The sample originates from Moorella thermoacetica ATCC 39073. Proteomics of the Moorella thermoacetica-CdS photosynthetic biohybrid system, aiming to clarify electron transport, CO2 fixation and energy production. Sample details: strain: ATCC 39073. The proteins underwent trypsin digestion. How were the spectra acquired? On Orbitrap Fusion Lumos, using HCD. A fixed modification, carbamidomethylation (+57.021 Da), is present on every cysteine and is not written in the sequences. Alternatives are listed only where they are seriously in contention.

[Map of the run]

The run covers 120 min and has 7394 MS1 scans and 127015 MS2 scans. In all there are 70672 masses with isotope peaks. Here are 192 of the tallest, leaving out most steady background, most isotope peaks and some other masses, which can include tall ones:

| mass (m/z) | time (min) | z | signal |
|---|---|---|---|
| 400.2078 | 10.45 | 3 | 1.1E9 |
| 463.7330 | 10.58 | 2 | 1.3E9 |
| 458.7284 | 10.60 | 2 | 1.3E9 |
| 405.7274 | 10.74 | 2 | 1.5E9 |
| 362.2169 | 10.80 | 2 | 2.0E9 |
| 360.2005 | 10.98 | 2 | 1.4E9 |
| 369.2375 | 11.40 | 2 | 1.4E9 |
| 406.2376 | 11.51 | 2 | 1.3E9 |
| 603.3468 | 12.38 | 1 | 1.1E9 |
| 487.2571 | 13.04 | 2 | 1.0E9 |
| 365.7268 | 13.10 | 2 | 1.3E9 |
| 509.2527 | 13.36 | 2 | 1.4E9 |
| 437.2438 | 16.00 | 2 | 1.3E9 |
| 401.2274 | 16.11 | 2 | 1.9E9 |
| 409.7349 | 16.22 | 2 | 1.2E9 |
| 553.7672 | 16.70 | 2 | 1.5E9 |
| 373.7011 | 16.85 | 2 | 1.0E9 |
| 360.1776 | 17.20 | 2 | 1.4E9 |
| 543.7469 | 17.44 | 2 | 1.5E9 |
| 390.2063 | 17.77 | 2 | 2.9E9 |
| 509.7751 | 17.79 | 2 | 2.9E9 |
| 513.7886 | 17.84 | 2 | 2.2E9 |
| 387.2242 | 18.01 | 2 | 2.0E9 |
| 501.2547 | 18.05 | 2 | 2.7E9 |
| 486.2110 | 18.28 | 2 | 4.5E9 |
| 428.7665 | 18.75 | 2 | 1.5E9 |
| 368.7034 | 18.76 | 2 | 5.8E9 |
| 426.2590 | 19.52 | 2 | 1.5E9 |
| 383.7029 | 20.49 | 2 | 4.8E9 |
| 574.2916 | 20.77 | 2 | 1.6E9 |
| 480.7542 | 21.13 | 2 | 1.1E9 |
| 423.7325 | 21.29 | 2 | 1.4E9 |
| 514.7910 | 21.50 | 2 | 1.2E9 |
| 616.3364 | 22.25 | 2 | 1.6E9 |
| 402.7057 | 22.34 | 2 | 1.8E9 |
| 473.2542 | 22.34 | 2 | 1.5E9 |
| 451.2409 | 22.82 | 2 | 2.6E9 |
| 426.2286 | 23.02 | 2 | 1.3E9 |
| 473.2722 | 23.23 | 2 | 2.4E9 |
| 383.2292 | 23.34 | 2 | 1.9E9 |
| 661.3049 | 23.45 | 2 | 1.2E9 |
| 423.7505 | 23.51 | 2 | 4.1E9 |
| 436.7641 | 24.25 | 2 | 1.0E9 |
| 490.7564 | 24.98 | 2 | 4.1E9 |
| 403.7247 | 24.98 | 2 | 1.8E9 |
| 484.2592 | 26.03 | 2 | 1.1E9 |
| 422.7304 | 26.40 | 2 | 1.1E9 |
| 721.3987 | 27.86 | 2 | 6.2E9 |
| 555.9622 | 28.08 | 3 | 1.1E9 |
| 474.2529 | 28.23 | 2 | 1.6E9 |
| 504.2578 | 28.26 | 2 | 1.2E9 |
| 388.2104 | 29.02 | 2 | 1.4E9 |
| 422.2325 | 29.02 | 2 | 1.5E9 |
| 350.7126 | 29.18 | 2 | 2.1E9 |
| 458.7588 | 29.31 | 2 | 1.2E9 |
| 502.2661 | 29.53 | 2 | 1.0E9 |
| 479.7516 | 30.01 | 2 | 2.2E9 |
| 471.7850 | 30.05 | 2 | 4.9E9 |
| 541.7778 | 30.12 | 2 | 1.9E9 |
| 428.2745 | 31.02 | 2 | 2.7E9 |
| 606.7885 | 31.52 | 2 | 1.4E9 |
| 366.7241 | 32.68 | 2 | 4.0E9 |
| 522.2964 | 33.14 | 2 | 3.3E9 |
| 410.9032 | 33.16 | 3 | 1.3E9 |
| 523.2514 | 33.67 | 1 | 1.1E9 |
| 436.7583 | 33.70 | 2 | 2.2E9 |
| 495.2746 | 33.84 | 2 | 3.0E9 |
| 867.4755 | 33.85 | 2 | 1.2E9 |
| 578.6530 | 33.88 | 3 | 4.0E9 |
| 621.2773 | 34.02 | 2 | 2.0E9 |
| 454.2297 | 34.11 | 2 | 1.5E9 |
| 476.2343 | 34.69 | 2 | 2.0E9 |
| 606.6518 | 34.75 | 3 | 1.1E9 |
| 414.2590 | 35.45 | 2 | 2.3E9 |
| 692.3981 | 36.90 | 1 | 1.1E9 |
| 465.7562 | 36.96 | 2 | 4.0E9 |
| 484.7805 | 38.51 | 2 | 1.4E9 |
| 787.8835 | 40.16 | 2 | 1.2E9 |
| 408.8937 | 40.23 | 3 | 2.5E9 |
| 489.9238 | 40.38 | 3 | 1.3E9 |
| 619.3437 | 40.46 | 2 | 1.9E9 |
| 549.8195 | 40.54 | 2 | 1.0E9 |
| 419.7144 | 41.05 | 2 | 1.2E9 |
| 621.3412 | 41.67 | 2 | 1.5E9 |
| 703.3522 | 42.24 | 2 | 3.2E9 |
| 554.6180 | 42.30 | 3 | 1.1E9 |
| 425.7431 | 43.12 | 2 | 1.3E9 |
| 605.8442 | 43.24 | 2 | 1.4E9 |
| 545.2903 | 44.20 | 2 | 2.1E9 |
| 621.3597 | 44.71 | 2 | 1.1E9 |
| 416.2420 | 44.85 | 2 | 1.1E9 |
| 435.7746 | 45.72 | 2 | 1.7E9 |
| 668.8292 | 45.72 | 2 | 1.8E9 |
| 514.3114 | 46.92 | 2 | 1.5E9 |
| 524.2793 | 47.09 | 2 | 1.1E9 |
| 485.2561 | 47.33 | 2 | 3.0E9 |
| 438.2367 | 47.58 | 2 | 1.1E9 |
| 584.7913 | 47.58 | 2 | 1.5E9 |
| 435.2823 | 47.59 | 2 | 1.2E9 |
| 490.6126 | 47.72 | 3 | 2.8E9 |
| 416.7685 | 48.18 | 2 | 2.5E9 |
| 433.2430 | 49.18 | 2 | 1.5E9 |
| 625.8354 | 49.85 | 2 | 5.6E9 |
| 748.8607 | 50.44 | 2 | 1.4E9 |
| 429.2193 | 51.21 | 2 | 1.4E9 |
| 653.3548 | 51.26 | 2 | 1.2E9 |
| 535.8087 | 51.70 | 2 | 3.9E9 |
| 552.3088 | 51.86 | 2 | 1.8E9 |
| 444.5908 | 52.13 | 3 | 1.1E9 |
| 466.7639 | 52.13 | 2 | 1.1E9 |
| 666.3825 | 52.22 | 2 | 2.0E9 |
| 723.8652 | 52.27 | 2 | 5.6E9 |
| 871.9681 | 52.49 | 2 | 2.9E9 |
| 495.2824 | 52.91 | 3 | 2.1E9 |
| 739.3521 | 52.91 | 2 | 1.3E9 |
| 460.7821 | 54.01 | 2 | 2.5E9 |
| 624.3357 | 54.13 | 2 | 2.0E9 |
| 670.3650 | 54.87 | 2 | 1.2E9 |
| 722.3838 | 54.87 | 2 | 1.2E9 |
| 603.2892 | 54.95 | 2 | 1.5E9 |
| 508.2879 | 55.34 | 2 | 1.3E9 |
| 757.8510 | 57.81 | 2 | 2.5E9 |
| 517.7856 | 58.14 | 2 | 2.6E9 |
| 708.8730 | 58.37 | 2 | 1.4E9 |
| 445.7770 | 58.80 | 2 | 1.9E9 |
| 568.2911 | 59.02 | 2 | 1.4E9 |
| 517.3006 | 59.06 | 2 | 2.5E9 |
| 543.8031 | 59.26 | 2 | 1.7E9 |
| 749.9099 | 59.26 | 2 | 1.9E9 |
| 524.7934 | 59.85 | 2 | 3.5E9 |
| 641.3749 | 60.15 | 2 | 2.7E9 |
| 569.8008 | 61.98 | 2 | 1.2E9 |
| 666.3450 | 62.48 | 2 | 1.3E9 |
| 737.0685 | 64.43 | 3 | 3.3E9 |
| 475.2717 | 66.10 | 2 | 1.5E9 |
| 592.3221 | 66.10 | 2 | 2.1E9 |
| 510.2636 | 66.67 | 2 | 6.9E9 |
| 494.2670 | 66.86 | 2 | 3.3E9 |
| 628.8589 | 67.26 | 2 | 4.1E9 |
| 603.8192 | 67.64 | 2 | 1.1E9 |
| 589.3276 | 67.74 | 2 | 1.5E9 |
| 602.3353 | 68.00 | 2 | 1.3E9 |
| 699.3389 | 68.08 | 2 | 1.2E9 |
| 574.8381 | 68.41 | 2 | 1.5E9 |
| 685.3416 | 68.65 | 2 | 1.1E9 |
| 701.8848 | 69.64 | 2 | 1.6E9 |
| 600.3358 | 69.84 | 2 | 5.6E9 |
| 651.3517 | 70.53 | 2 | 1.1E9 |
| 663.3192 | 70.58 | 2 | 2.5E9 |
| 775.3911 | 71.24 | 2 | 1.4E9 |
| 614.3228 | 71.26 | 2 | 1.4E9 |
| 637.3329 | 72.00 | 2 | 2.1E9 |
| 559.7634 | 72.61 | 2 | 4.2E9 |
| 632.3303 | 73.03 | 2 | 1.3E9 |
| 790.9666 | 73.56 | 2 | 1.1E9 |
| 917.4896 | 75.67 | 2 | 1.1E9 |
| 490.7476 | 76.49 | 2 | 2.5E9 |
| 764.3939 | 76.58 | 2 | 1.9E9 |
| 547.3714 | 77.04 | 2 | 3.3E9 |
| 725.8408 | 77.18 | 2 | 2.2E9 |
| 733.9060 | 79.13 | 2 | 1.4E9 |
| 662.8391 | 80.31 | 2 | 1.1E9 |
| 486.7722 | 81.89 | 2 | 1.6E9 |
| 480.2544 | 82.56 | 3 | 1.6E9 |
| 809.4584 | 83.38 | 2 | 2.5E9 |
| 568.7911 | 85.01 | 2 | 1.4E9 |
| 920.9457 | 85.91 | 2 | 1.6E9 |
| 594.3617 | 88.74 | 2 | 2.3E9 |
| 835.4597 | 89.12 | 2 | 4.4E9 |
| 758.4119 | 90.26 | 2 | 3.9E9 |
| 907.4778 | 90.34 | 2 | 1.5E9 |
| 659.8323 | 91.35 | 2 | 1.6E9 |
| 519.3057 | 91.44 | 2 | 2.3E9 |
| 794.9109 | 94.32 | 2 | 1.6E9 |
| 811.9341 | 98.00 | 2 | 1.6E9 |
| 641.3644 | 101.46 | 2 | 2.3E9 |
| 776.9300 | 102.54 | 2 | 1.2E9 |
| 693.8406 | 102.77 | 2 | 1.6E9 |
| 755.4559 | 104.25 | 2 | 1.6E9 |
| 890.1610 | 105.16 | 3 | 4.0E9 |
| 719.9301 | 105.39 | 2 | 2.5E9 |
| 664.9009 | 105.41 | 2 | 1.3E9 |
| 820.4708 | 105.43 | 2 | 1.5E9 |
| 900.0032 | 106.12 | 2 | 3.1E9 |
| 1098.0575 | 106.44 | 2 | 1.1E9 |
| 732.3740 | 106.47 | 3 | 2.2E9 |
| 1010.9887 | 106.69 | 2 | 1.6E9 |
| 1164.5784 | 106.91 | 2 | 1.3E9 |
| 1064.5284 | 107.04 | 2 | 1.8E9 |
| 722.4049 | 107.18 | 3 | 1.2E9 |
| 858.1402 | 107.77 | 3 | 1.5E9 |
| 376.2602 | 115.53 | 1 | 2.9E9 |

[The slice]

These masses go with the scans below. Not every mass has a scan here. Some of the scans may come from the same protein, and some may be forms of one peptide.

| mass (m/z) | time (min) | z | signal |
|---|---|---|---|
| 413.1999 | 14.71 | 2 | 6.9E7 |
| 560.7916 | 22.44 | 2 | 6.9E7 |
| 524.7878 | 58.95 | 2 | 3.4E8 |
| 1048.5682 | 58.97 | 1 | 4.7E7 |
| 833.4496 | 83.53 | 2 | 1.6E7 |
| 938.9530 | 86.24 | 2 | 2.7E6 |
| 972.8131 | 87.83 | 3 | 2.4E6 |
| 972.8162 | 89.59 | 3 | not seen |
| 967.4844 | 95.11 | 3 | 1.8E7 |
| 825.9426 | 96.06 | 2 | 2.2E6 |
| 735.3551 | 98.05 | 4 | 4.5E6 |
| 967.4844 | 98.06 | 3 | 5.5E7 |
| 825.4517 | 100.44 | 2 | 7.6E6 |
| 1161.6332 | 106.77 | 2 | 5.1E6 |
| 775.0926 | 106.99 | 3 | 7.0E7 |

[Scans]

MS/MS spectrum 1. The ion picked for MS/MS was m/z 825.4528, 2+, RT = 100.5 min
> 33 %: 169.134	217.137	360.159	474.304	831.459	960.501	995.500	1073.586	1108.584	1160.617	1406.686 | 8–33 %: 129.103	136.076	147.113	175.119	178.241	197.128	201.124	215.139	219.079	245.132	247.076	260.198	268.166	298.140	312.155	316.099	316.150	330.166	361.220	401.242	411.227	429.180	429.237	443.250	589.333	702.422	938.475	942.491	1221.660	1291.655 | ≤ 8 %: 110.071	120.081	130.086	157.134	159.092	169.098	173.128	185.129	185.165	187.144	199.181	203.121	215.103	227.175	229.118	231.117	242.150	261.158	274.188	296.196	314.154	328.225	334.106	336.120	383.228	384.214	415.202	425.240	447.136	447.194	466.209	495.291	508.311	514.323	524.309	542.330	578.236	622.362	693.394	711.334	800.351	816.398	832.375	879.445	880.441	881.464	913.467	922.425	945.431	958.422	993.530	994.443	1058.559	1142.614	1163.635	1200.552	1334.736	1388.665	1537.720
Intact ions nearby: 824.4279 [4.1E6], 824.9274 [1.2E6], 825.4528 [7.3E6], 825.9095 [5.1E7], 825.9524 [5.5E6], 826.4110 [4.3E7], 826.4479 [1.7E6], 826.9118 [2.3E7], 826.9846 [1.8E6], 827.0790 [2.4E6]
Hits:
#1 VDTLIIGGGMANTFLK, 0.99
Annotation:
| m/z | ion |
|---|---|
| 995.500 | y10 |
| 1108.584 | y11 |
| 316.150 | b3 |
| 1221.660 | y12 |
| 411.227 | b4-H2O |
| 429.237 | b4 |
| 298.140 | b3-H2O |
| 443.250 | int. DTLI |
| 938.475 | y9 |
| 330.166 | int. DTL |
| 312.155 | int. DTL-H2O |
| 147.113 | y1 |
| 129.103 | y1-H2O |
| 401.242 | a4 |
| 260.198 | y2 |
| 120.081 | immonium F |
| 693.394 | y6 |
| 215.103 | b2 |
| 622.362 | y5 |
| 881.464 | y8 |
| 524.309 | b5-H2O |
| 130.086 | y1-NH3 |
| 508.311 | y4 |
| 1334.736 | y13 |
| 328.225 | int. TLI |
Likely also present: LMDMSIEELDLSVR (2+, m/z 825.91): y1 175.119, b2 245.132, y2 274.188, b3 360.159, y3 361.220, y4 474.304, b5 578.236, y5 589.333, y7 831.459, y8 960.501, y9 1073.586, y10 1160.617, y11 1291.655, y12 1406.686, y13 1537.720

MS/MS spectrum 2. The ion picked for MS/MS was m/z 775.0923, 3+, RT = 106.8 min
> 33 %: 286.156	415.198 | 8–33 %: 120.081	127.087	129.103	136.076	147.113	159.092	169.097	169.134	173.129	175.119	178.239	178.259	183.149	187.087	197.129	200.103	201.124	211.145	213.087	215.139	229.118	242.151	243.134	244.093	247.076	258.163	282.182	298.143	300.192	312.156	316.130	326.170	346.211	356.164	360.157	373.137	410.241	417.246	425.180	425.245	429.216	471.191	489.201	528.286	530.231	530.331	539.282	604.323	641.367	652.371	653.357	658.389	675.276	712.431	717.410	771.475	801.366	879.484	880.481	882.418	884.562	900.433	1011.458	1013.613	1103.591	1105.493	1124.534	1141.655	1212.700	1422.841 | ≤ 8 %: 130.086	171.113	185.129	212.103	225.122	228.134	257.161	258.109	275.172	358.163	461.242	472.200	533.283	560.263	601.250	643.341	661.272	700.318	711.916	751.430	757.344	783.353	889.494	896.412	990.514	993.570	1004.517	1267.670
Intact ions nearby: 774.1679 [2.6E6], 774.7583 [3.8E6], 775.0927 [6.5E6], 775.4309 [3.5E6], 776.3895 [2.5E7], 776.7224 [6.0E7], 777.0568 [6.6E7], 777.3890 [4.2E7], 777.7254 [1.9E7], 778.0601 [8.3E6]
Hits:
#1 SLVEEDQVPLAQELIQLAAQK at M+1, 0.99
Annotation:
| m/z | ion |
|---|---|
| 201.124 | b2 |
| 173.129 | a2 |
| 771.475 | y7 |
| 900.433 | b8 |
| 658.389 | y6 |
| 346.211 | y3 |
| 417.246 | y4 |
| 539.282 | int. PLAQE |
| 530.331 | y5 |
| 884.562 | y8 |
| 282.182 | b3-H2O |
| 1422.841 | y13 |
| 147.113 | y1 |
| 1013.613 | y9 |
| 410.241 | int. PLAQ |
| 801.366 | b7 |
| 129.103 | y1-H2O |
| 641.367 | y6-NH3 |
| 652.371 | int. PLAQEL |
| 1212.700 | y11 |
| 300.192 | b3 |
| 1141.655 | y10 |
| 882.418 | b8-H2O |
| 373.137 | int. EDQ |
| 358.163 | int. VEE |
| 130.086 | y1-NH3 |
| 275.172 | y2 |
| 711.916 | y13^2 |
| 783.353 | b7-H2O |
| 257.161 | y2-H2O |

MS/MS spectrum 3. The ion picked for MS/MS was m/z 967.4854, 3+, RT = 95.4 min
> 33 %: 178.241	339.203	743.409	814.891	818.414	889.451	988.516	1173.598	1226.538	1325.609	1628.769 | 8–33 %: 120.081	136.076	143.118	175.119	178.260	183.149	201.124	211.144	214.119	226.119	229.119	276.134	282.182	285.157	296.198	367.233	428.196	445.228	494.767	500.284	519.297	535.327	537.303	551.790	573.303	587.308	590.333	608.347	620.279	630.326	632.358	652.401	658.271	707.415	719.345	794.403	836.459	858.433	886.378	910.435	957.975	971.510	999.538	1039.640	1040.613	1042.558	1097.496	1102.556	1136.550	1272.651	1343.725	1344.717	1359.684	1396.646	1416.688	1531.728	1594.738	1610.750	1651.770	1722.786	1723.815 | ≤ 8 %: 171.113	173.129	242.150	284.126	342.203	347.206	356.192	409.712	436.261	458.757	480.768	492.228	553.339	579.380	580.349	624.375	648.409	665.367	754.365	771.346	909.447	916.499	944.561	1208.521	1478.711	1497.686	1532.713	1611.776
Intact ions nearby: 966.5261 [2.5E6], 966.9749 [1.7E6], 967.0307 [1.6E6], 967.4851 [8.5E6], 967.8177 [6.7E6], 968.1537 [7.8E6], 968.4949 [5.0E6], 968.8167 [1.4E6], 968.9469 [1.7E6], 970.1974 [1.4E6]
Hits:
#1 ADAPHQVVAVNAVPDGWMALDIGPETAR, 0.99
Annotation:
| m/z | ion |
|---|---|
| 1628.769 | y15 |
| 814.891 | y15^2 |
| 1173.598 | b12 |
| 743.409 | y7 |
| 889.451 | b9 |
| 818.414 | b8 |
| 988.516 | b10 |
| 1416.688 | y13 |
| 719.345 | b7 |
| 630.326 | y6 |
| 1042.558 | y10 |
| 858.433 | y8 |
| 971.510 | y9 |
| 587.308 | b12^2 |
| 1272.651 | b13 |
| 175.119 | y1 |
| 1102.556 | b11 |
| 620.279 | b6 |
| 445.228 | b9^2 |
| 285.157 | int. AVN |
| 214.119 | int. VN |
| 1531.728 | y14 |
| 551.790 | b11^2 |
| 1610.750 | y15-H2O |
| 658.271 | int. PDGWMA |
| 494.767 | b10^2 |
| 229.119 | int. LD |
| 201.124 | int. LD-CO |
| 1359.684 | y12 |
| 143.118 | int. VA-CO |
| 573.303 | y5 |
| 1611.776 | y15-NH3 |
| 347.206 | y3 |
| 342.203 | int. LDI |
| 492.228 | b5 |
| 356.192 | int. AVNA |
| 284.126 | int. DAP |
| 409.712 | b8^2 |
| 171.113 | int. VA |

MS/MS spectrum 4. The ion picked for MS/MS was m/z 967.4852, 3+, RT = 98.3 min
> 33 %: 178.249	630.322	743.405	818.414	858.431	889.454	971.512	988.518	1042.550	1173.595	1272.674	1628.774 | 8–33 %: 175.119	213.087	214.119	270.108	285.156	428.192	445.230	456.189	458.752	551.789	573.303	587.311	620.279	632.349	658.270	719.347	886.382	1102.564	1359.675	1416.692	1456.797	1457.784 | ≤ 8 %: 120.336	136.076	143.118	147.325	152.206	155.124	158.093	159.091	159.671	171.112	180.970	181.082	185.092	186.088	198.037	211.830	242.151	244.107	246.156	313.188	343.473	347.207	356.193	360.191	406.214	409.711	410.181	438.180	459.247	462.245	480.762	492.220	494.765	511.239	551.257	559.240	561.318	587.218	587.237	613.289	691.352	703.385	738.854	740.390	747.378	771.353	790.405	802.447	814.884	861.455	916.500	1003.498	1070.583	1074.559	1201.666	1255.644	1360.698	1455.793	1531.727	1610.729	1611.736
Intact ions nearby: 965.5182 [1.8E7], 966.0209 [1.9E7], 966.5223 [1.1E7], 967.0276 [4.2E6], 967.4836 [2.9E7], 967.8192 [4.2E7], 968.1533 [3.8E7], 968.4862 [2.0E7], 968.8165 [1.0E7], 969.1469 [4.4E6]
The same precursor as scan 3, but 3 min later. Shared peaks include scan 3's y8, y9, y10, y12, y13, y14, y15 and y15^2.
Hits:
#1 ADAPHQVVAVNAVPDGWMALDIGPETAR, 0.99
Annotation:
| m/z | ion |
|---|---|
| 1628.774 | y15 |
| 1173.595 | b12 |
| 743.405 | y7 |
| 630.322 | y6 |
| 889.454 | b9 |
| 1042.550 | y10 |
| 858.431 | y8 |
| 818.414 | b8 |
| 988.518 | b10 |
| 971.512 | y9 |
| 1272.674 | b13 |
| 719.347 | b7 |
| 1416.692 | y13 |
| 573.303 | y5 |
| 270.108 | int. PDG |
| 587.311 | b12^2 |
| 620.279 | b6 |
| 456.189 | int. PDGW |
| 1102.564 | b11 |
| 445.230 | b9^2 |
| 285.156 | int. AVN |
| 213.087 | int. PD |
| 551.789 | b11^2 |
| 658.270 | int. PDGWMA |
| 214.119 | int. VN |
| 632.349 | int. PHQVVA |
| 175.119 | y1 |
| 1359.675 | y12 |
| 492.220 | b5 |
| 494.765 | b10^2 |
| 171.112 | int. VA |
| 186.088 | int. NA |
| 814.884 | y15^2 |
| 356.193 | int. AVNA |
| 159.091 | immonium W |
| 143.118 | int. VA-CO |
| 409.711 | b8^2 |
| 613.289 | y6-NH3 |
| 561.318 | int. PHQVV |
| 1255.644 | b13-NH3 |
| 691.352 | a7 |
| 1531.727 | y14 |
| 1611.736 | y15-NH3 |
| 347.207 | y3 |
| 158.093 | y1-NH3 |
| 861.455 | a9 |
| 185.092 | int. PD-CO |
| 462.245 | int. PHQV |
| 244.107 | int. GW |
| 246.156 | y2 |

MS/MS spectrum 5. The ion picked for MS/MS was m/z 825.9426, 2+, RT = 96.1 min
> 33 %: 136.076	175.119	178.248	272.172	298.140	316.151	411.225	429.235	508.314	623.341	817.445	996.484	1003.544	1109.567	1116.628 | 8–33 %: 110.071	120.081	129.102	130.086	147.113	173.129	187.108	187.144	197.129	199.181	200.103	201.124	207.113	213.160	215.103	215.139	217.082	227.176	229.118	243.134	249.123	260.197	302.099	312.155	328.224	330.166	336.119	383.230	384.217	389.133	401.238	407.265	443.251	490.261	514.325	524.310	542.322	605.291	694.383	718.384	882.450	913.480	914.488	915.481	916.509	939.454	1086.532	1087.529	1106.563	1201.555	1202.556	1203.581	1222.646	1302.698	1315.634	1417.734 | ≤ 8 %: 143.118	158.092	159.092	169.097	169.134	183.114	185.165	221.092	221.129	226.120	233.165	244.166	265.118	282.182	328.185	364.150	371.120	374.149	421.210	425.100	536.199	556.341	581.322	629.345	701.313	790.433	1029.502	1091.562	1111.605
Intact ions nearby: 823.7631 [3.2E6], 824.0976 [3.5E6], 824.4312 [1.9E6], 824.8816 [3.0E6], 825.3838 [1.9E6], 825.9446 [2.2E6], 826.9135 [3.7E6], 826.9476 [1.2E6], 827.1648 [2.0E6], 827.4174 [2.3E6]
Against scan 1, this peptide measures about 0.98 Da heavier. The peaks in common include scan 1's b2, b3, b4, y1, y2 and y4. Moved by the same mass: scan 1's y5 to 623.341, y6 to 694.383, y9 to 939.454, y10 to 996.484, y11 to 1109.567.
Hits:
#1 VDTLIIGGGMAN[+0.9840]TFLK, 0.99
Annotation:
| m/z | ion |
|---|---|
| 996.484 | y10 |
| 1109.567 | y11 |
| 508.314 | y4 |
| 316.151 | b3 |
| 298.140 | b3-H2O |
| 411.225 | b4-H2O |
| 429.235 | b4 |
| 623.341 | y5 |
| 120.081 | immonium F |
| 312.155 | int. DTL-H2O |
| 215.139 | int. TL |
| 443.251 | int. DTLI |
| 147.113 | y1 |
| 330.166 | int. DTL |
| 694.383 | y6 |
| 939.454 | y9 |
| 215.103 | b2 |
| 129.102 | y1-H2O |
| 187.144 | int. TL-CO |
| 401.238 | a4 |
| 542.322 | b5 |
| 260.197 | y2 |
| 407.265 | y3 |
| 1222.646 | y12 |
| 130.086 | y1-NH3 |
| 197.129 | int. TL-H2O |
| 199.181 | int. LI-CO |
| 524.310 | b5-H2O |
| 217.082 | int. DT |
| 227.176 | int. LI |
| 328.224 | int. TLI |
| 514.325 | a5 |
| 249.123 | int. TF |
| 187.108 | a2 |
| 364.150 | int. N[+0.9840]TF |
| 1091.562 | y11-H2O |
| 221.129 | int. TF-CO |

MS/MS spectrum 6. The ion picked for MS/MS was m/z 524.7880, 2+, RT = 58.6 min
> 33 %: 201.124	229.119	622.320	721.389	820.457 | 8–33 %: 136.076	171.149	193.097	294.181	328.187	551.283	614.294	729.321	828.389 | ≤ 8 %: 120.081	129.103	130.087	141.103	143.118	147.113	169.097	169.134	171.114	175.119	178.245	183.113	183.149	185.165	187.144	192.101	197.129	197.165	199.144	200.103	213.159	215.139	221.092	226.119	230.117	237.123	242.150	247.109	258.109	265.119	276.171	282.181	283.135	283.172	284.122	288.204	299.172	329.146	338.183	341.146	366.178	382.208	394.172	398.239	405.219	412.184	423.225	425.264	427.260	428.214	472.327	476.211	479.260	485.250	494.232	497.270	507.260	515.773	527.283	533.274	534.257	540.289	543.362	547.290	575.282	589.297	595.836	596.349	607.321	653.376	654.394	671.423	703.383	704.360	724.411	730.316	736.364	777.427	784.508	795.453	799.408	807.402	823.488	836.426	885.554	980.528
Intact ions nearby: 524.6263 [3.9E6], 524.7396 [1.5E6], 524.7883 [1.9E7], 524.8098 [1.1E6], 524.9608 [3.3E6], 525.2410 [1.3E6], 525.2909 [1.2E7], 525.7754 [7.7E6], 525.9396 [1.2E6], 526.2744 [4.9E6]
Hits:
#1 DLVVAQEFK, 0.99
Annotation:
| m/z | ion |
|---|---|
| 201.124 | a2 |
| 721.389 | y6 |
| 229.119 | b2 |
| 622.320 | y5 |
| 820.457 | y7 |
| 328.187 | b3 |
| 294.181 | y2 |
| 171.149 | int. VV-CO |
| 551.283 | y4 |
| 423.225 | y3 |
| 329.146 | int. AQE |
| 428.214 | int. VAQE |
| 534.257 | y4-NH3 |
| 199.144 | int. VV |
| 200.103 | int. AQ |
| 299.172 | int. VAQ |
| 120.081 | immonium F |
| 147.113 | y1 |
| 129.103 | y1-H2O |
| 533.274 | y4-H2O |
| 258.109 | int. QE |
| 185.165 | int. LV-CO |
| 476.211 | int. AQEF |
| 130.087 | y1-NH3 |
| 276.171 | y2-H2O |
| 213.159 | int. LV |
| 171.114 | int. VA |
| 704.360 | y6-NH3 |
| 703.383 | y6-H2O |
| 398.239 | int. VVAQ |
| 143.118 | int. VA-CO |
Likely also present: GYVDEFYR (2+, m/z 524.74): y1 175.119, b2 221.092, y2 338.183, y3 485.250, y4 614.294, y5 729.321, y6 828.389

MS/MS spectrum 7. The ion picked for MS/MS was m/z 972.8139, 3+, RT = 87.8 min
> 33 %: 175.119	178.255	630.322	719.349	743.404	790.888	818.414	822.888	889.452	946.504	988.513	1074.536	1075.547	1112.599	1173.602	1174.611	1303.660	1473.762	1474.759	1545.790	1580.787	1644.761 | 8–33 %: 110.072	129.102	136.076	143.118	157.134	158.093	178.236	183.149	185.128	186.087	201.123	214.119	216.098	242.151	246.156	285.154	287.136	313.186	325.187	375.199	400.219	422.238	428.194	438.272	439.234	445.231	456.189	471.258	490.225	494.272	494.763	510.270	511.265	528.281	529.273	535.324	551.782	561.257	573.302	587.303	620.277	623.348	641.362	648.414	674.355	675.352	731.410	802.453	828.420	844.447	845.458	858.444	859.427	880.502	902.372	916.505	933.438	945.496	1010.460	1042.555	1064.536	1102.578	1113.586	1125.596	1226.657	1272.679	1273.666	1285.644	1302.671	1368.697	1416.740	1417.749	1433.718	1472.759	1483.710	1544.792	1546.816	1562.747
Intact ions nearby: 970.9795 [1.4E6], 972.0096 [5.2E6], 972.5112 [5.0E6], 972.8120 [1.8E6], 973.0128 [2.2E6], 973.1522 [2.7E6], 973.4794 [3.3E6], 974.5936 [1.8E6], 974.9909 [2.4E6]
Relative to scan 3, the neutral mass is about 15.99 Da heavier. The peaks in common include that scan's b12, b12^2, y1, y5, y6, y7, y8 and y10. Moved by the same mass, divided by the ion's charge: scan 3's y15 to 1644.761, y15^2 to 822.888.
Hits:
#1 ADAPHQVVAVNAVPDGWM[+15.9949]ALDIGPETAR, 0.99
Annotation:
| m/z | ion |
|---|---|
| 1174.611 | b12 M+1 |
| 822.888 | y15^2 |
| 1173.602 | b12 |
| 889.452 | b9 |
| 743.404 | y7 |
| 630.322 | y6 |
| 790.888 | y15-CH4SO^2 |
| 818.414 | b8 |
| 1644.761 | y15 |
| 988.513 | b10 |
| 719.349 | b7 |
| 175.119 | y1 |
| 1272.679 | b13 |
| 620.277 | b6 |
| 246.156 | y2 |
| 858.444 | y8 |
| 587.303 | b12^2 |
| 1042.555 | y10 |
| 1285.644 | b25^2 |
| 1102.578 | b11 |
| 1125.596 | y11-CH4SO |
| 1368.697 | y13-CH4SO |
| 573.302 | y5 |
| 285.154 | int. AVN |
| 110.072 | immonium H |
| 445.231 | b9^2 |
| 551.782 | b11^2 |
| 494.763 | b10^2 |
| 158.093 | y1-NH3 |
| 456.189 | int. PDGW |
| 1483.710 | y14-CH4SO |
Likely also present: ALSQAGIEVETGLLADEAR (2+, m/z 972.01): b2 185.128, y3 375.199, b4 400.219, b5 471.258, y4 490.225, b6 528.281, b7 641.362, y9 945.496, y10 1074.536, y14 1472.759

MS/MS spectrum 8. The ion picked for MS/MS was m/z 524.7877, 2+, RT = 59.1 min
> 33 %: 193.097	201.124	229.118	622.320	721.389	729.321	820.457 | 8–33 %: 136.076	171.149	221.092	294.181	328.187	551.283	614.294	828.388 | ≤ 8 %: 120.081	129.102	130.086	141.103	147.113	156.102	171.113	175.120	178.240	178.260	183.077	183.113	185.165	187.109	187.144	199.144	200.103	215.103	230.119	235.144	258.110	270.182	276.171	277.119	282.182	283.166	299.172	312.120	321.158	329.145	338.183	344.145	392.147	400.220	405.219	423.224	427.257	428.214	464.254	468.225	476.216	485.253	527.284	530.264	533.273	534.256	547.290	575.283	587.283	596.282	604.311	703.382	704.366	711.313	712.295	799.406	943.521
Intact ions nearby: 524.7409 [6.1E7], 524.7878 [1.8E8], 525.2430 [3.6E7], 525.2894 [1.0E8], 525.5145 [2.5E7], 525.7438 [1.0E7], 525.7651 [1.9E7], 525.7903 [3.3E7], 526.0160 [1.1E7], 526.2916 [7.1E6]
The same precursor as scan 6 and at about the same time. Shared peaks include scan 6's b3, y1, y2, y3, y4, y5, y6 and y7.
Hits:
#1 DLVVAQEFK, 0.99
Annotation:
| m/z | ion |
|---|---|
| 201.124 | a2 |
| 721.389 | y6 |
| 229.118 | b2 |
| 622.320 | y5 |
| 820.457 | y7 |
| 328.187 | b3 |
| 294.181 | y2 |
| 171.149 | int. VV-CO |
| 551.283 | y4 |
| 428.214 | int. VAQE |
| 329.145 | int. AQE |
| 423.224 | y3 |
| 534.256 | y4-NH3 |
| 200.103 | int. AQ |
| 299.172 | int. VAQ |
| 199.144 | int. VV |
| 533.273 | y4-H2O |
| 258.110 | int. QE |
| 147.113 | y1 |
| 129.102 | y1-H2O |
| 476.216 | int. AQEF |
| 276.171 | y2-H2O |
| 427.257 | b4 |
| 171.113 | int. VA |
| 277.119 | int. EF |
| 703.382 | y6-H2O |
| 120.081 | immonium F |
| 130.086 | y1-NH3 |
| 604.311 | y5-H2O |
| 270.182 | int. VVA |
| 704.366 | y6-NH3 |
Likely also present: GYVDEFYR (2+, m/z 524.74): y1 175.120, b2 221.092, y2 338.183, y3 485.253, y4 614.294, y5 729.321, y6 828.388

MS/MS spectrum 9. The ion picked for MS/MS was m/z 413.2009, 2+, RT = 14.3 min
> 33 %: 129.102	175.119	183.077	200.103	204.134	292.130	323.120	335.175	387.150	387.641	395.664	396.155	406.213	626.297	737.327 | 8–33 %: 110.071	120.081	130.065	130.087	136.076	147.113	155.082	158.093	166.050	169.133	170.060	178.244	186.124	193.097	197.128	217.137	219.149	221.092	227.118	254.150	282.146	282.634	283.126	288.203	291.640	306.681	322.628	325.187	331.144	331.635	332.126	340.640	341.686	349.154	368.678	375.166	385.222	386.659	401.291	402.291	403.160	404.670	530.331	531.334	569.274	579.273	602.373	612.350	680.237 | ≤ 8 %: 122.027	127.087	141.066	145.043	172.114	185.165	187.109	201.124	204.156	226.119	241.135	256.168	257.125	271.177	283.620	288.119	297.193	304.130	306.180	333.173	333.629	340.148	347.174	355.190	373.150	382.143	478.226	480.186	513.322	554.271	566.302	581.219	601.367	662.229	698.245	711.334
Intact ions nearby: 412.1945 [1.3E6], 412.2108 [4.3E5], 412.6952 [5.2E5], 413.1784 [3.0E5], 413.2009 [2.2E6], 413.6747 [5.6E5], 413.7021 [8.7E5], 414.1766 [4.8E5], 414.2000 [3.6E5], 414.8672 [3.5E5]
Hits:
#1 AQGYAMGK, 0.99
Annotation:
| m/z | ion |
|---|---|
| 626.297 | y6 |
| 204.134 | y2 |
| 292.130 | int. GYA |
| 335.175 | y3 |
| 406.213 | y4 |
| 183.077 | b2-NH3 |
| 129.102 | y1-H2O |
| 200.103 | b2 |
| 737.327 | y7-NH3 |
| 147.113 | y1 |
| 136.076 | immonium Y |
| 403.160 | b4-NH3 |
| 130.087 | y1-NH3 |
| 186.124 | y2-H2O |
| 569.274 | y5 |
| 257.125 | b3 |
| 187.109 | y2-NH3 |

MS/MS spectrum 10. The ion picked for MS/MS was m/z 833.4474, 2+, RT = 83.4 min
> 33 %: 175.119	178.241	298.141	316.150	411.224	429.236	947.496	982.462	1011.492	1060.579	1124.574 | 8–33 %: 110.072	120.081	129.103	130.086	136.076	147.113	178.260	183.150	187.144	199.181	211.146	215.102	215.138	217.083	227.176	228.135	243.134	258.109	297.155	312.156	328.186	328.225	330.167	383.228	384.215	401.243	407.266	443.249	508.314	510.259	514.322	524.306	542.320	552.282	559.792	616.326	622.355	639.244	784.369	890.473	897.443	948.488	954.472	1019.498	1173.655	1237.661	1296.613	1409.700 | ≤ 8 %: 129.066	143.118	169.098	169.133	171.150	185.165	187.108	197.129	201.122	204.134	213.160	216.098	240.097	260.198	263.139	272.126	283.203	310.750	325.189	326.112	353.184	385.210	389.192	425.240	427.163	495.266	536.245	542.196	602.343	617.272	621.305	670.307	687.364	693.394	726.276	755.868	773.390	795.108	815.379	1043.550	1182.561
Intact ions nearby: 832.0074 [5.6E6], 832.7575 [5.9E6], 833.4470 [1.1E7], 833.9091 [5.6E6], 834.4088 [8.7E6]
Against scan 1, the neutral mass is about 15.99 Da heavier. Shared peaks include scan 1's b2, b3, b4, y1, y2, y4, y5 and y6. Shifted by that mass: that scan's y8 to 897.443, y9 to 954.472, y10 to 1011.492, y11 to 1124.574, y12 to 1237.661.
Hits:
#1 VDTLIIGGGM[+15.9949]ANTFLK, 0.99
Annotation:
| m/z | ion |
|---|---|
| 947.496 | y10-CH4SO |
| 1011.492 | y10 |
| 1060.579 | y11-CH4SO |
| 316.150 | b3 |
| 1124.574 | y11 |
| 298.141 | b3-H2O |
| 411.224 | b4-H2O |
| 429.236 | b4 |
| 312.156 | int. DTL-H2O |
| 443.249 | int. DTLI |
| 542.320 | b5 |
| 954.472 | y9 |
| 330.167 | int. DTL |
| 215.102 | b2 |
| 401.243 | a4 |
| 890.473 | y9-CH4SO |
| 1237.661 | y12 |
| 147.113 | y1 |
| 508.314 | y4 |
| 407.266 | y3 |
| 524.306 | b5-H2O |
| 120.081 | immonium F |
| 328.225 | int. TLI |
| 514.322 | a5 |
| 228.135 | int. IGG |
| 897.443 | y8 |
| 622.355 | y5 |
| 129.103 | y1-H2O |
| 130.086 | y1-NH3 |
| 260.198 | y2 |
| 693.394 | y6 |
| 187.108 | a2 |

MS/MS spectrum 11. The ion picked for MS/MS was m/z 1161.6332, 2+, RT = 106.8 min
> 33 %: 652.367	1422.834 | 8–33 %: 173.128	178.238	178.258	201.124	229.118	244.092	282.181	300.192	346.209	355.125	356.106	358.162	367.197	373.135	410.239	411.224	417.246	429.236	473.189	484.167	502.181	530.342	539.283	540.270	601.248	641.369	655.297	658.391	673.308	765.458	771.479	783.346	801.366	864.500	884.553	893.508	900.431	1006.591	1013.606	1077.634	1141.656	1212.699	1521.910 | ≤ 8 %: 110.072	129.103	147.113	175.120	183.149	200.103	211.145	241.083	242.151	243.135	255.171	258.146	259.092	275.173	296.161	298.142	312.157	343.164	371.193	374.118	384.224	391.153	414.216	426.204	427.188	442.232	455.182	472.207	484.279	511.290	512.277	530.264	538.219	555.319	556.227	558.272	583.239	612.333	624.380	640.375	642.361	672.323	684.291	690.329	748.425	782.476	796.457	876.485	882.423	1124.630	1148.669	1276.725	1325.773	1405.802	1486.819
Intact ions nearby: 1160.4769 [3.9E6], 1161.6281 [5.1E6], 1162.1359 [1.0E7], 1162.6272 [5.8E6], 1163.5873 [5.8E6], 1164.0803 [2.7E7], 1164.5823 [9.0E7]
Hits:
#1 SLVEEDQVPLAQELIQLAAQK, 0.99
Annotation:
| m/z | ion |
|---|---|
| 1422.834 | y13 |
| 652.367 | int. PLAQEL |
| 201.124 | b2 |
| 658.391 | y6 |
| 539.283 | int. PLAQE |
| 244.092 | int. DQ |
| 229.118 | int. VE |
| 300.192 | b3 |
| 417.246 | y4 |
| 173.128 | a2 |
| 410.239 | int. PLAQ |
| 373.135 | int. EDQ |
| 282.181 | b3-H2O |
| 801.366 | b7 |
| 429.236 | b4 |
| 771.479 | y7 |
| 346.209 | y3 |
| 1212.699 | y11 |
| 641.369 | y6-NH3 |
| 884.553 | y8 |
| 355.125 | int. EDQ-H2O |
| 673.308 | b6 |
| 358.162 | int. VEE |
| 900.431 | b8 |
| 540.270 | b5-H2O |
| 1141.656 | y10 |
| 655.297 | b6-H2O |
| 411.224 | b4-H2O |
| 1521.910 | y14 |
| 473.189 | int. VEED |
| 502.181 | int. EEDQ |
| 783.346 | b7-H2O |
| 1013.606 | y9 |
| 558.272 | b5 |
| 1405.802 | y13-NH3 |
| 259.092 | int. EE |
| 882.423 | b8-H2O |
| 374.118 | int. EED |
| 211.145 | int. PL |
| 183.149 | int. PL-CO |
| 484.279 | int. QELI |
| 241.083 | int. EE-H2O |
| 343.164 | int. DQV |
| 275.173 | y2 |
| 442.232 | int. LAQE |
| 242.151 | int. IQ |
| 371.193 | int. QEL |
| 258.146 | y2-NH3 |
| 147.113 | y1 |
| 1124.630 | y10-NH3 |
| 129.103 | y1-H2O |
| 1325.773 | y12 |
| 384.224 | int. QLAA |
| 472.207 | int. EDQV |
| 243.135 | int. EL |
| 200.103 | int. AQ |

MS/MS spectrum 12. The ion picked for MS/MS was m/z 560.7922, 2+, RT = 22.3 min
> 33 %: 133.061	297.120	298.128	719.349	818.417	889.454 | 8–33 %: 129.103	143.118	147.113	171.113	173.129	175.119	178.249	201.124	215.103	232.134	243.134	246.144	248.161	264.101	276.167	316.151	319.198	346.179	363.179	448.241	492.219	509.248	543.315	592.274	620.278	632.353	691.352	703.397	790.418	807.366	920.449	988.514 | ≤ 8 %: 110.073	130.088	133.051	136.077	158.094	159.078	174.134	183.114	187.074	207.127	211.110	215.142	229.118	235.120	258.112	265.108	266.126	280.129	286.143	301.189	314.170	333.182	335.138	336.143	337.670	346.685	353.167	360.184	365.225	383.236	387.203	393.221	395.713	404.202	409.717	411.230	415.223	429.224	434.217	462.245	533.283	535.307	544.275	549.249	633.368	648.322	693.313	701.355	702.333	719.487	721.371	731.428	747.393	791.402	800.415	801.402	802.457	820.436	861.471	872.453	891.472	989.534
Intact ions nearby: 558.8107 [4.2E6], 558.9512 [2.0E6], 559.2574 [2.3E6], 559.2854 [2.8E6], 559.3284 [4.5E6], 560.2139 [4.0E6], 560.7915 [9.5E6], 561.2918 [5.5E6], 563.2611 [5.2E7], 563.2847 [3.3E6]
Relative to scan 4, this peptide measures about 1779.86 Da lighter. The peaks in common include that scan's b5, b6, b7, b8, b8^2, b9 and b10.
Hits:
#1 ADAPHQVVAVN, 0.99
Annotation:
| m/z | ion |
|---|---|
| 133.061 | y1 |
| 889.454 | b9 |
| 719.349 | b7 |
| 818.417 | b8 |
| 620.278 | b6 |
| 632.353 | int. PHQVVA |
| 492.219 | b5 |
| 691.352 | a7 |
| 363.179 | int. PHQ |
| 790.418 | a8 |
| 215.103 | y2-NH3 |
| 988.514 | b10 |
| 462.245 | int. PHQV |
| 187.074 | b2 |
| 409.717 | b8^2 |
| 110.073 | immonium H |
| 801.402 | b8-NH3 |
| 434.217 | int. APHQ |
| 258.112 | b3 |
| 702.333 | b7-NH3 |
| 286.143 | y3-NH3 |
| 159.078 | a2 |
| 800.415 | b8-H2O |

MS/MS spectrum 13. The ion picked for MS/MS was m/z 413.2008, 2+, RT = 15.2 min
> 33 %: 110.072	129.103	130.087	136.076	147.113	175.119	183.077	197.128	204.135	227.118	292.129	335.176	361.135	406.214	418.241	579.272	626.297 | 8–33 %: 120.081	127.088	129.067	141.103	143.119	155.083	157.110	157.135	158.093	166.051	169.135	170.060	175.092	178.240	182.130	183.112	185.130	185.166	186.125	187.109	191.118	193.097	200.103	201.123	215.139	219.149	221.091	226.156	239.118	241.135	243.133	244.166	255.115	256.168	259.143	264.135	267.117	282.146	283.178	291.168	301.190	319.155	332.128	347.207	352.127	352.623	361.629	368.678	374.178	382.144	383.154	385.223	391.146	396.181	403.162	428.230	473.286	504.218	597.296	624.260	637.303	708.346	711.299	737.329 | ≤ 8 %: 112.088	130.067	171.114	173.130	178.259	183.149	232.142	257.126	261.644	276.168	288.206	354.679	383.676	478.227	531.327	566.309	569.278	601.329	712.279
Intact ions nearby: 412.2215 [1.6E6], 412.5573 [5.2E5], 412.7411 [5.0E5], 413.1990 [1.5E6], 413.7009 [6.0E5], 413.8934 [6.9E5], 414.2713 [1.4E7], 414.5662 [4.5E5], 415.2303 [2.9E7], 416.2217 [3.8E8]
Same precursor as scan 9. The peaks in common include scan 9's b2, b3, y1, y2, y3, y4, y5 and y6.
Hits:
#1 AQGYAMGK, 0.99
Annotation:
| m/z | ion |
|---|---|
| 129.103 | y1-H2O |
| 626.297 | y6 |
| 136.076 | immonium Y |
| 204.135 | y2 |
| 147.113 | y1 |
| 335.176 | y3 |
| 292.129 | int. GYA |
| 130.087 | y1-NH3 |
| 183.077 | b2-NH3 |
| 406.214 | y4 |
| 200.103 | b2 |
| 737.329 | y7-NH3 |
| 403.162 | b4-NH3 |
| 186.125 | y2-H2O |
| 239.118 | b3-H2O |
| 187.109 | y2-NH3 |
| 569.278 | y5 |
| 257.126 | b3 |

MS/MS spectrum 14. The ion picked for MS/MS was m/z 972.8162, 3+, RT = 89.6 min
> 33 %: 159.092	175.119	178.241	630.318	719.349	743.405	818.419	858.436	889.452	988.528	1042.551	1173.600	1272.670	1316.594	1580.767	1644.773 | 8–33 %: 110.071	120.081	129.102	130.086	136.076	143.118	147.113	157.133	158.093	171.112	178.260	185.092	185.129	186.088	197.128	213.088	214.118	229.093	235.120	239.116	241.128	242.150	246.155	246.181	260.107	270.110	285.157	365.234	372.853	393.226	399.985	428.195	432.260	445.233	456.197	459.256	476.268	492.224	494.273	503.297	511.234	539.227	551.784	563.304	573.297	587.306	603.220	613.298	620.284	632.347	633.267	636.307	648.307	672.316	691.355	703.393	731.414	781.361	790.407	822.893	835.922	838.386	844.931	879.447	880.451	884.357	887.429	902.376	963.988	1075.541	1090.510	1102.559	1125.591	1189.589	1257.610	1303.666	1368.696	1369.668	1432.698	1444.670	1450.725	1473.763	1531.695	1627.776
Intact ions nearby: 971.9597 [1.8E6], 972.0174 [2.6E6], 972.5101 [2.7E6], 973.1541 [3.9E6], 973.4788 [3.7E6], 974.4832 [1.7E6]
The same precursor as scan 7, but 2 min later. Shared peaks include that scan's y2, y5, y6, y7, y8, y10, y15 and y15^2.
Hits:
#1 ADAPHQVVAVNAVPDGWM[+15.9949]ALDIGPETAR, 0.99
Annotation:
| m/z | ion |
|---|---|
| 889.452 | b9 |
| 743.405 | y7 |
| 630.318 | y6 |
| 1580.767 | y15-CH4SO |
| 1644.773 | y15 |
| 858.436 | y8 |
| 1042.551 | y10 |
| 719.349 | b7 |
| 818.419 | b8 |
| 1173.600 | b12 |
| 988.528 | b10 |
| 159.092 | immonium W |
| 1272.670 | b13 |
| 175.119 | y1 |
| 110.071 | immonium H |
| 620.284 | b6 |
| 587.306 | b12^2 |
| 1102.559 | b11 |
| 822.893 | y15^2 |
| 573.297 | y5 |
| 1368.696 | y13-CH4SO |
| 1432.698 | y13 |
| 1125.591 | y11-CH4SO |
| 285.157 | int. AVN |
| 1189.589 | y11 |
| 445.233 | b9^2 |
| 143.118 | int. VA-CO |
| 270.110 | int. PDG |
| 213.088 | int. PD |
| 603.220 | int. PDGWM[+15.9949] |
| 185.129 | int. AL |
| 551.784 | b11^2 |
| 214.118 | int. VN |
| 691.355 | a7 |
| 246.155 | y2 |
| 613.298 | y6-NH3 |
| 186.088 | int. NA |
| 185.092 | int. PD-CO |
| 235.120 | int. PH |
| 171.112 | int. VA |
| 157.133 | int. AL-CO |
| 492.224 | b5 |
| 197.128 | int. VP |
| 158.093 | y1-NH3 |

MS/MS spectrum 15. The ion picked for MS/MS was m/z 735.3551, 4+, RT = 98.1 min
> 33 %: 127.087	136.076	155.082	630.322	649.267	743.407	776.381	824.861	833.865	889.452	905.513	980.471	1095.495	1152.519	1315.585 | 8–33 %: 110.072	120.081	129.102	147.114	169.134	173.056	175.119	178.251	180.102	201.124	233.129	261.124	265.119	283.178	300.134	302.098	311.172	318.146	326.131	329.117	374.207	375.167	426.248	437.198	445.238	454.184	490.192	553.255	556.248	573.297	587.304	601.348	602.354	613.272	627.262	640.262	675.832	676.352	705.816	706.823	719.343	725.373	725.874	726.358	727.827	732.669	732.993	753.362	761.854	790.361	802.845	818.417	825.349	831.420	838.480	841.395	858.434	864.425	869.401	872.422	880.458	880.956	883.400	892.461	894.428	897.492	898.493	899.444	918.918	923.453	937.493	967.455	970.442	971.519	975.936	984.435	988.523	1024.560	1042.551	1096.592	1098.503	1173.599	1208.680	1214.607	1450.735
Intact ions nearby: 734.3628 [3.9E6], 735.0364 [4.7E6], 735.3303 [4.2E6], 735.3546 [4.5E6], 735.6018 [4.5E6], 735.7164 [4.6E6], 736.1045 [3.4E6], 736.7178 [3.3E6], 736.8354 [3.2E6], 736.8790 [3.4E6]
Against scan 3, this peptide measures about 37.96 Da heavier. The peaks in common include scan 3's b12^2, y1, y5, y6, y7, y8, y9 and y10. Shifted by that mass, divided by the ion's charge: scan 3's y15^2 to 833.865.
Hits:
#1 ADAPHQVVAVNAVPDGWMALDIGPETAR, carrying a potassium ion in place of a proton (+37.956 Da) at an undetermined site, 0.90
Annotation:
| m/z | ion |
|---|---|
| 833.865 | y15^2 |
| 630.322 | y6 |
| 743.407 | y7 |
| 824.861 | y15-H2O^2 |
| 889.452 | b9 |
| 858.434 | y8 |
| 573.297 | y5 |
| 883.400 | b17^2 |
| 175.119 | y1 |
| 818.417 | b8 |
| 1024.560 | y10-H2O |
| 894.428 | y25^3 |
| 719.343 | b7 |
| 988.523 | b10 |
| 110.072 | immonium H |
| 790.361 | b16^2 |
| 676.352 | b14-H2O^2 |
| 984.435 | b19^2 |
| 975.936 | y18^2 |
| 445.238 | b9^2 |
| 825.349 | y15-NH3^2 |
| 1098.503 | b21^2 |
| 971.519 | y9 |
| 1042.551 | y10 |
| 1173.599 | b12 |
| 872.422 | b9-NH3 |
| 587.304 | b12^2 |
| 841.395 | y8-NH3 |
| 918.918 | y17^2 |
| 761.854 | b15^2 |

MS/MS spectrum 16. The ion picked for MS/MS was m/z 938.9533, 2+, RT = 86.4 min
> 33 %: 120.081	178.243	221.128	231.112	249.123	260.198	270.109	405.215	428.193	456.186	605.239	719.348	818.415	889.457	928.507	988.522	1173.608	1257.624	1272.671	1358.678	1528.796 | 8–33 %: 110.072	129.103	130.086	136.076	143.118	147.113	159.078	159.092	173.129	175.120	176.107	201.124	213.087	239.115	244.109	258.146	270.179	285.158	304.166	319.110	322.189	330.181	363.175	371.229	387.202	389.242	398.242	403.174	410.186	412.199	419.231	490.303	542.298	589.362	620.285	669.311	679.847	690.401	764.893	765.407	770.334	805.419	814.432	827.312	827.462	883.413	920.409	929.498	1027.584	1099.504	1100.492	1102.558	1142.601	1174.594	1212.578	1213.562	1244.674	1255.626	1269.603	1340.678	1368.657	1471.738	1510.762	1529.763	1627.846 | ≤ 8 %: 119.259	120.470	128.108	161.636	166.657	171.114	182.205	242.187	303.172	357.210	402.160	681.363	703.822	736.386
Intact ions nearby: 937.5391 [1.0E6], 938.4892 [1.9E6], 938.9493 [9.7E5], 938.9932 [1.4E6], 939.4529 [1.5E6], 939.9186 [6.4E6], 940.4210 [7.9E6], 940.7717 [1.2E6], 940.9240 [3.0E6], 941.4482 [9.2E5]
Against scan 12, this peptide measures about 756.32 Da heavier. Recurring here: that scan's b6, b7, b8, b9 and b10.
Hits:
#1 ADAPHQVVAVNAVPDGWM, 0.90
Annotation:
| m/z | ion |
|---|---|
| 605.239 | y5 |
| 270.109 | int. PDG |
| 456.186 | int. PDGW |
| 1173.608 | b12 |
| 719.348 | b7 |
| 818.415 | b8 |
| 1272.671 | b13 |
| 1257.624 | y12 |
| 889.457 | b9 |
| 988.522 | b10 |
| 620.285 | b6 |
| 1102.558 | b11 |
| 110.072 | immonium H |
| 1255.626 | b13-NH3 |
| 159.092 | immonium W |
| 398.242 | int. QVVA |
| 285.158 | int. AVN |
| 1368.657 | y13-NH3 |
| 363.175 | int. PHQ |
| 270.179 | int. VVA |
| 1244.674 | a13 |
| 159.078 | a2 |

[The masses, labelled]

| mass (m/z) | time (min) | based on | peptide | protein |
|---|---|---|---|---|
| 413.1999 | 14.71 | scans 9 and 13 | AQGYAMGK | pgk |
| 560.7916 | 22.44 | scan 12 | ADAPHQVVAVN | pgk |
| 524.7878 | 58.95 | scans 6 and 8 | DLVVAQEFK | pgk |
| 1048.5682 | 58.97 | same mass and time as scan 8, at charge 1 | DLVVAQEFK | pgk |
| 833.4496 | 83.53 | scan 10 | VDTLIIGGGM[+15.9949]ANTFLK | pgk |
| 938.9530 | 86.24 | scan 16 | ADAPHQVVAVNAVPDGWM | pgk |
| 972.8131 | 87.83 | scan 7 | ADAPHQVVAVNAVPDGWM[+15.9949]ALDIGPETAR | pgk |
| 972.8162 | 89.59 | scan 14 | ADAPHQVVAVNAVPDGWM[+15.9949]ALDIGPETAR | pgk |
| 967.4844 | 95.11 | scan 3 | ADAPHQVVAVNAVPDGWMALDIGPETAR | pgk |
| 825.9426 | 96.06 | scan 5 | VDTLIIGGGMAN[+0.9840]TFLK | pgk |
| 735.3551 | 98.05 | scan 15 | ADAPHQVVAVNAVPDGWMALDIGPETAR, carrying a potassium ion in place of a proton (+37.956 Da) at an undetermined site | pgk |
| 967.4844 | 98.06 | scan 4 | ADAPHQVVAVNAVPDGWMALDIGPETAR | pgk |
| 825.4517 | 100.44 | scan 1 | VDTLIIGGGMANTFLK | pgk |
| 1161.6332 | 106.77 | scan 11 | SLVEEDQVPLAQELIQLAAQK | pgk |
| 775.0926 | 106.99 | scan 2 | SLVEEDQVPLAQELIQLAAQK at M+1 | pgk |

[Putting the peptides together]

- Scans 1, 2, 3, 4, 5, 6, 7, 8, 9, 10, 11, 12, 13, 14, 15 and 16: 7 peptides of Phosphoglycerate kinase (pgk, Q2RLU1). These scans cover residues 212-256 and 265-301 of its 393 residues.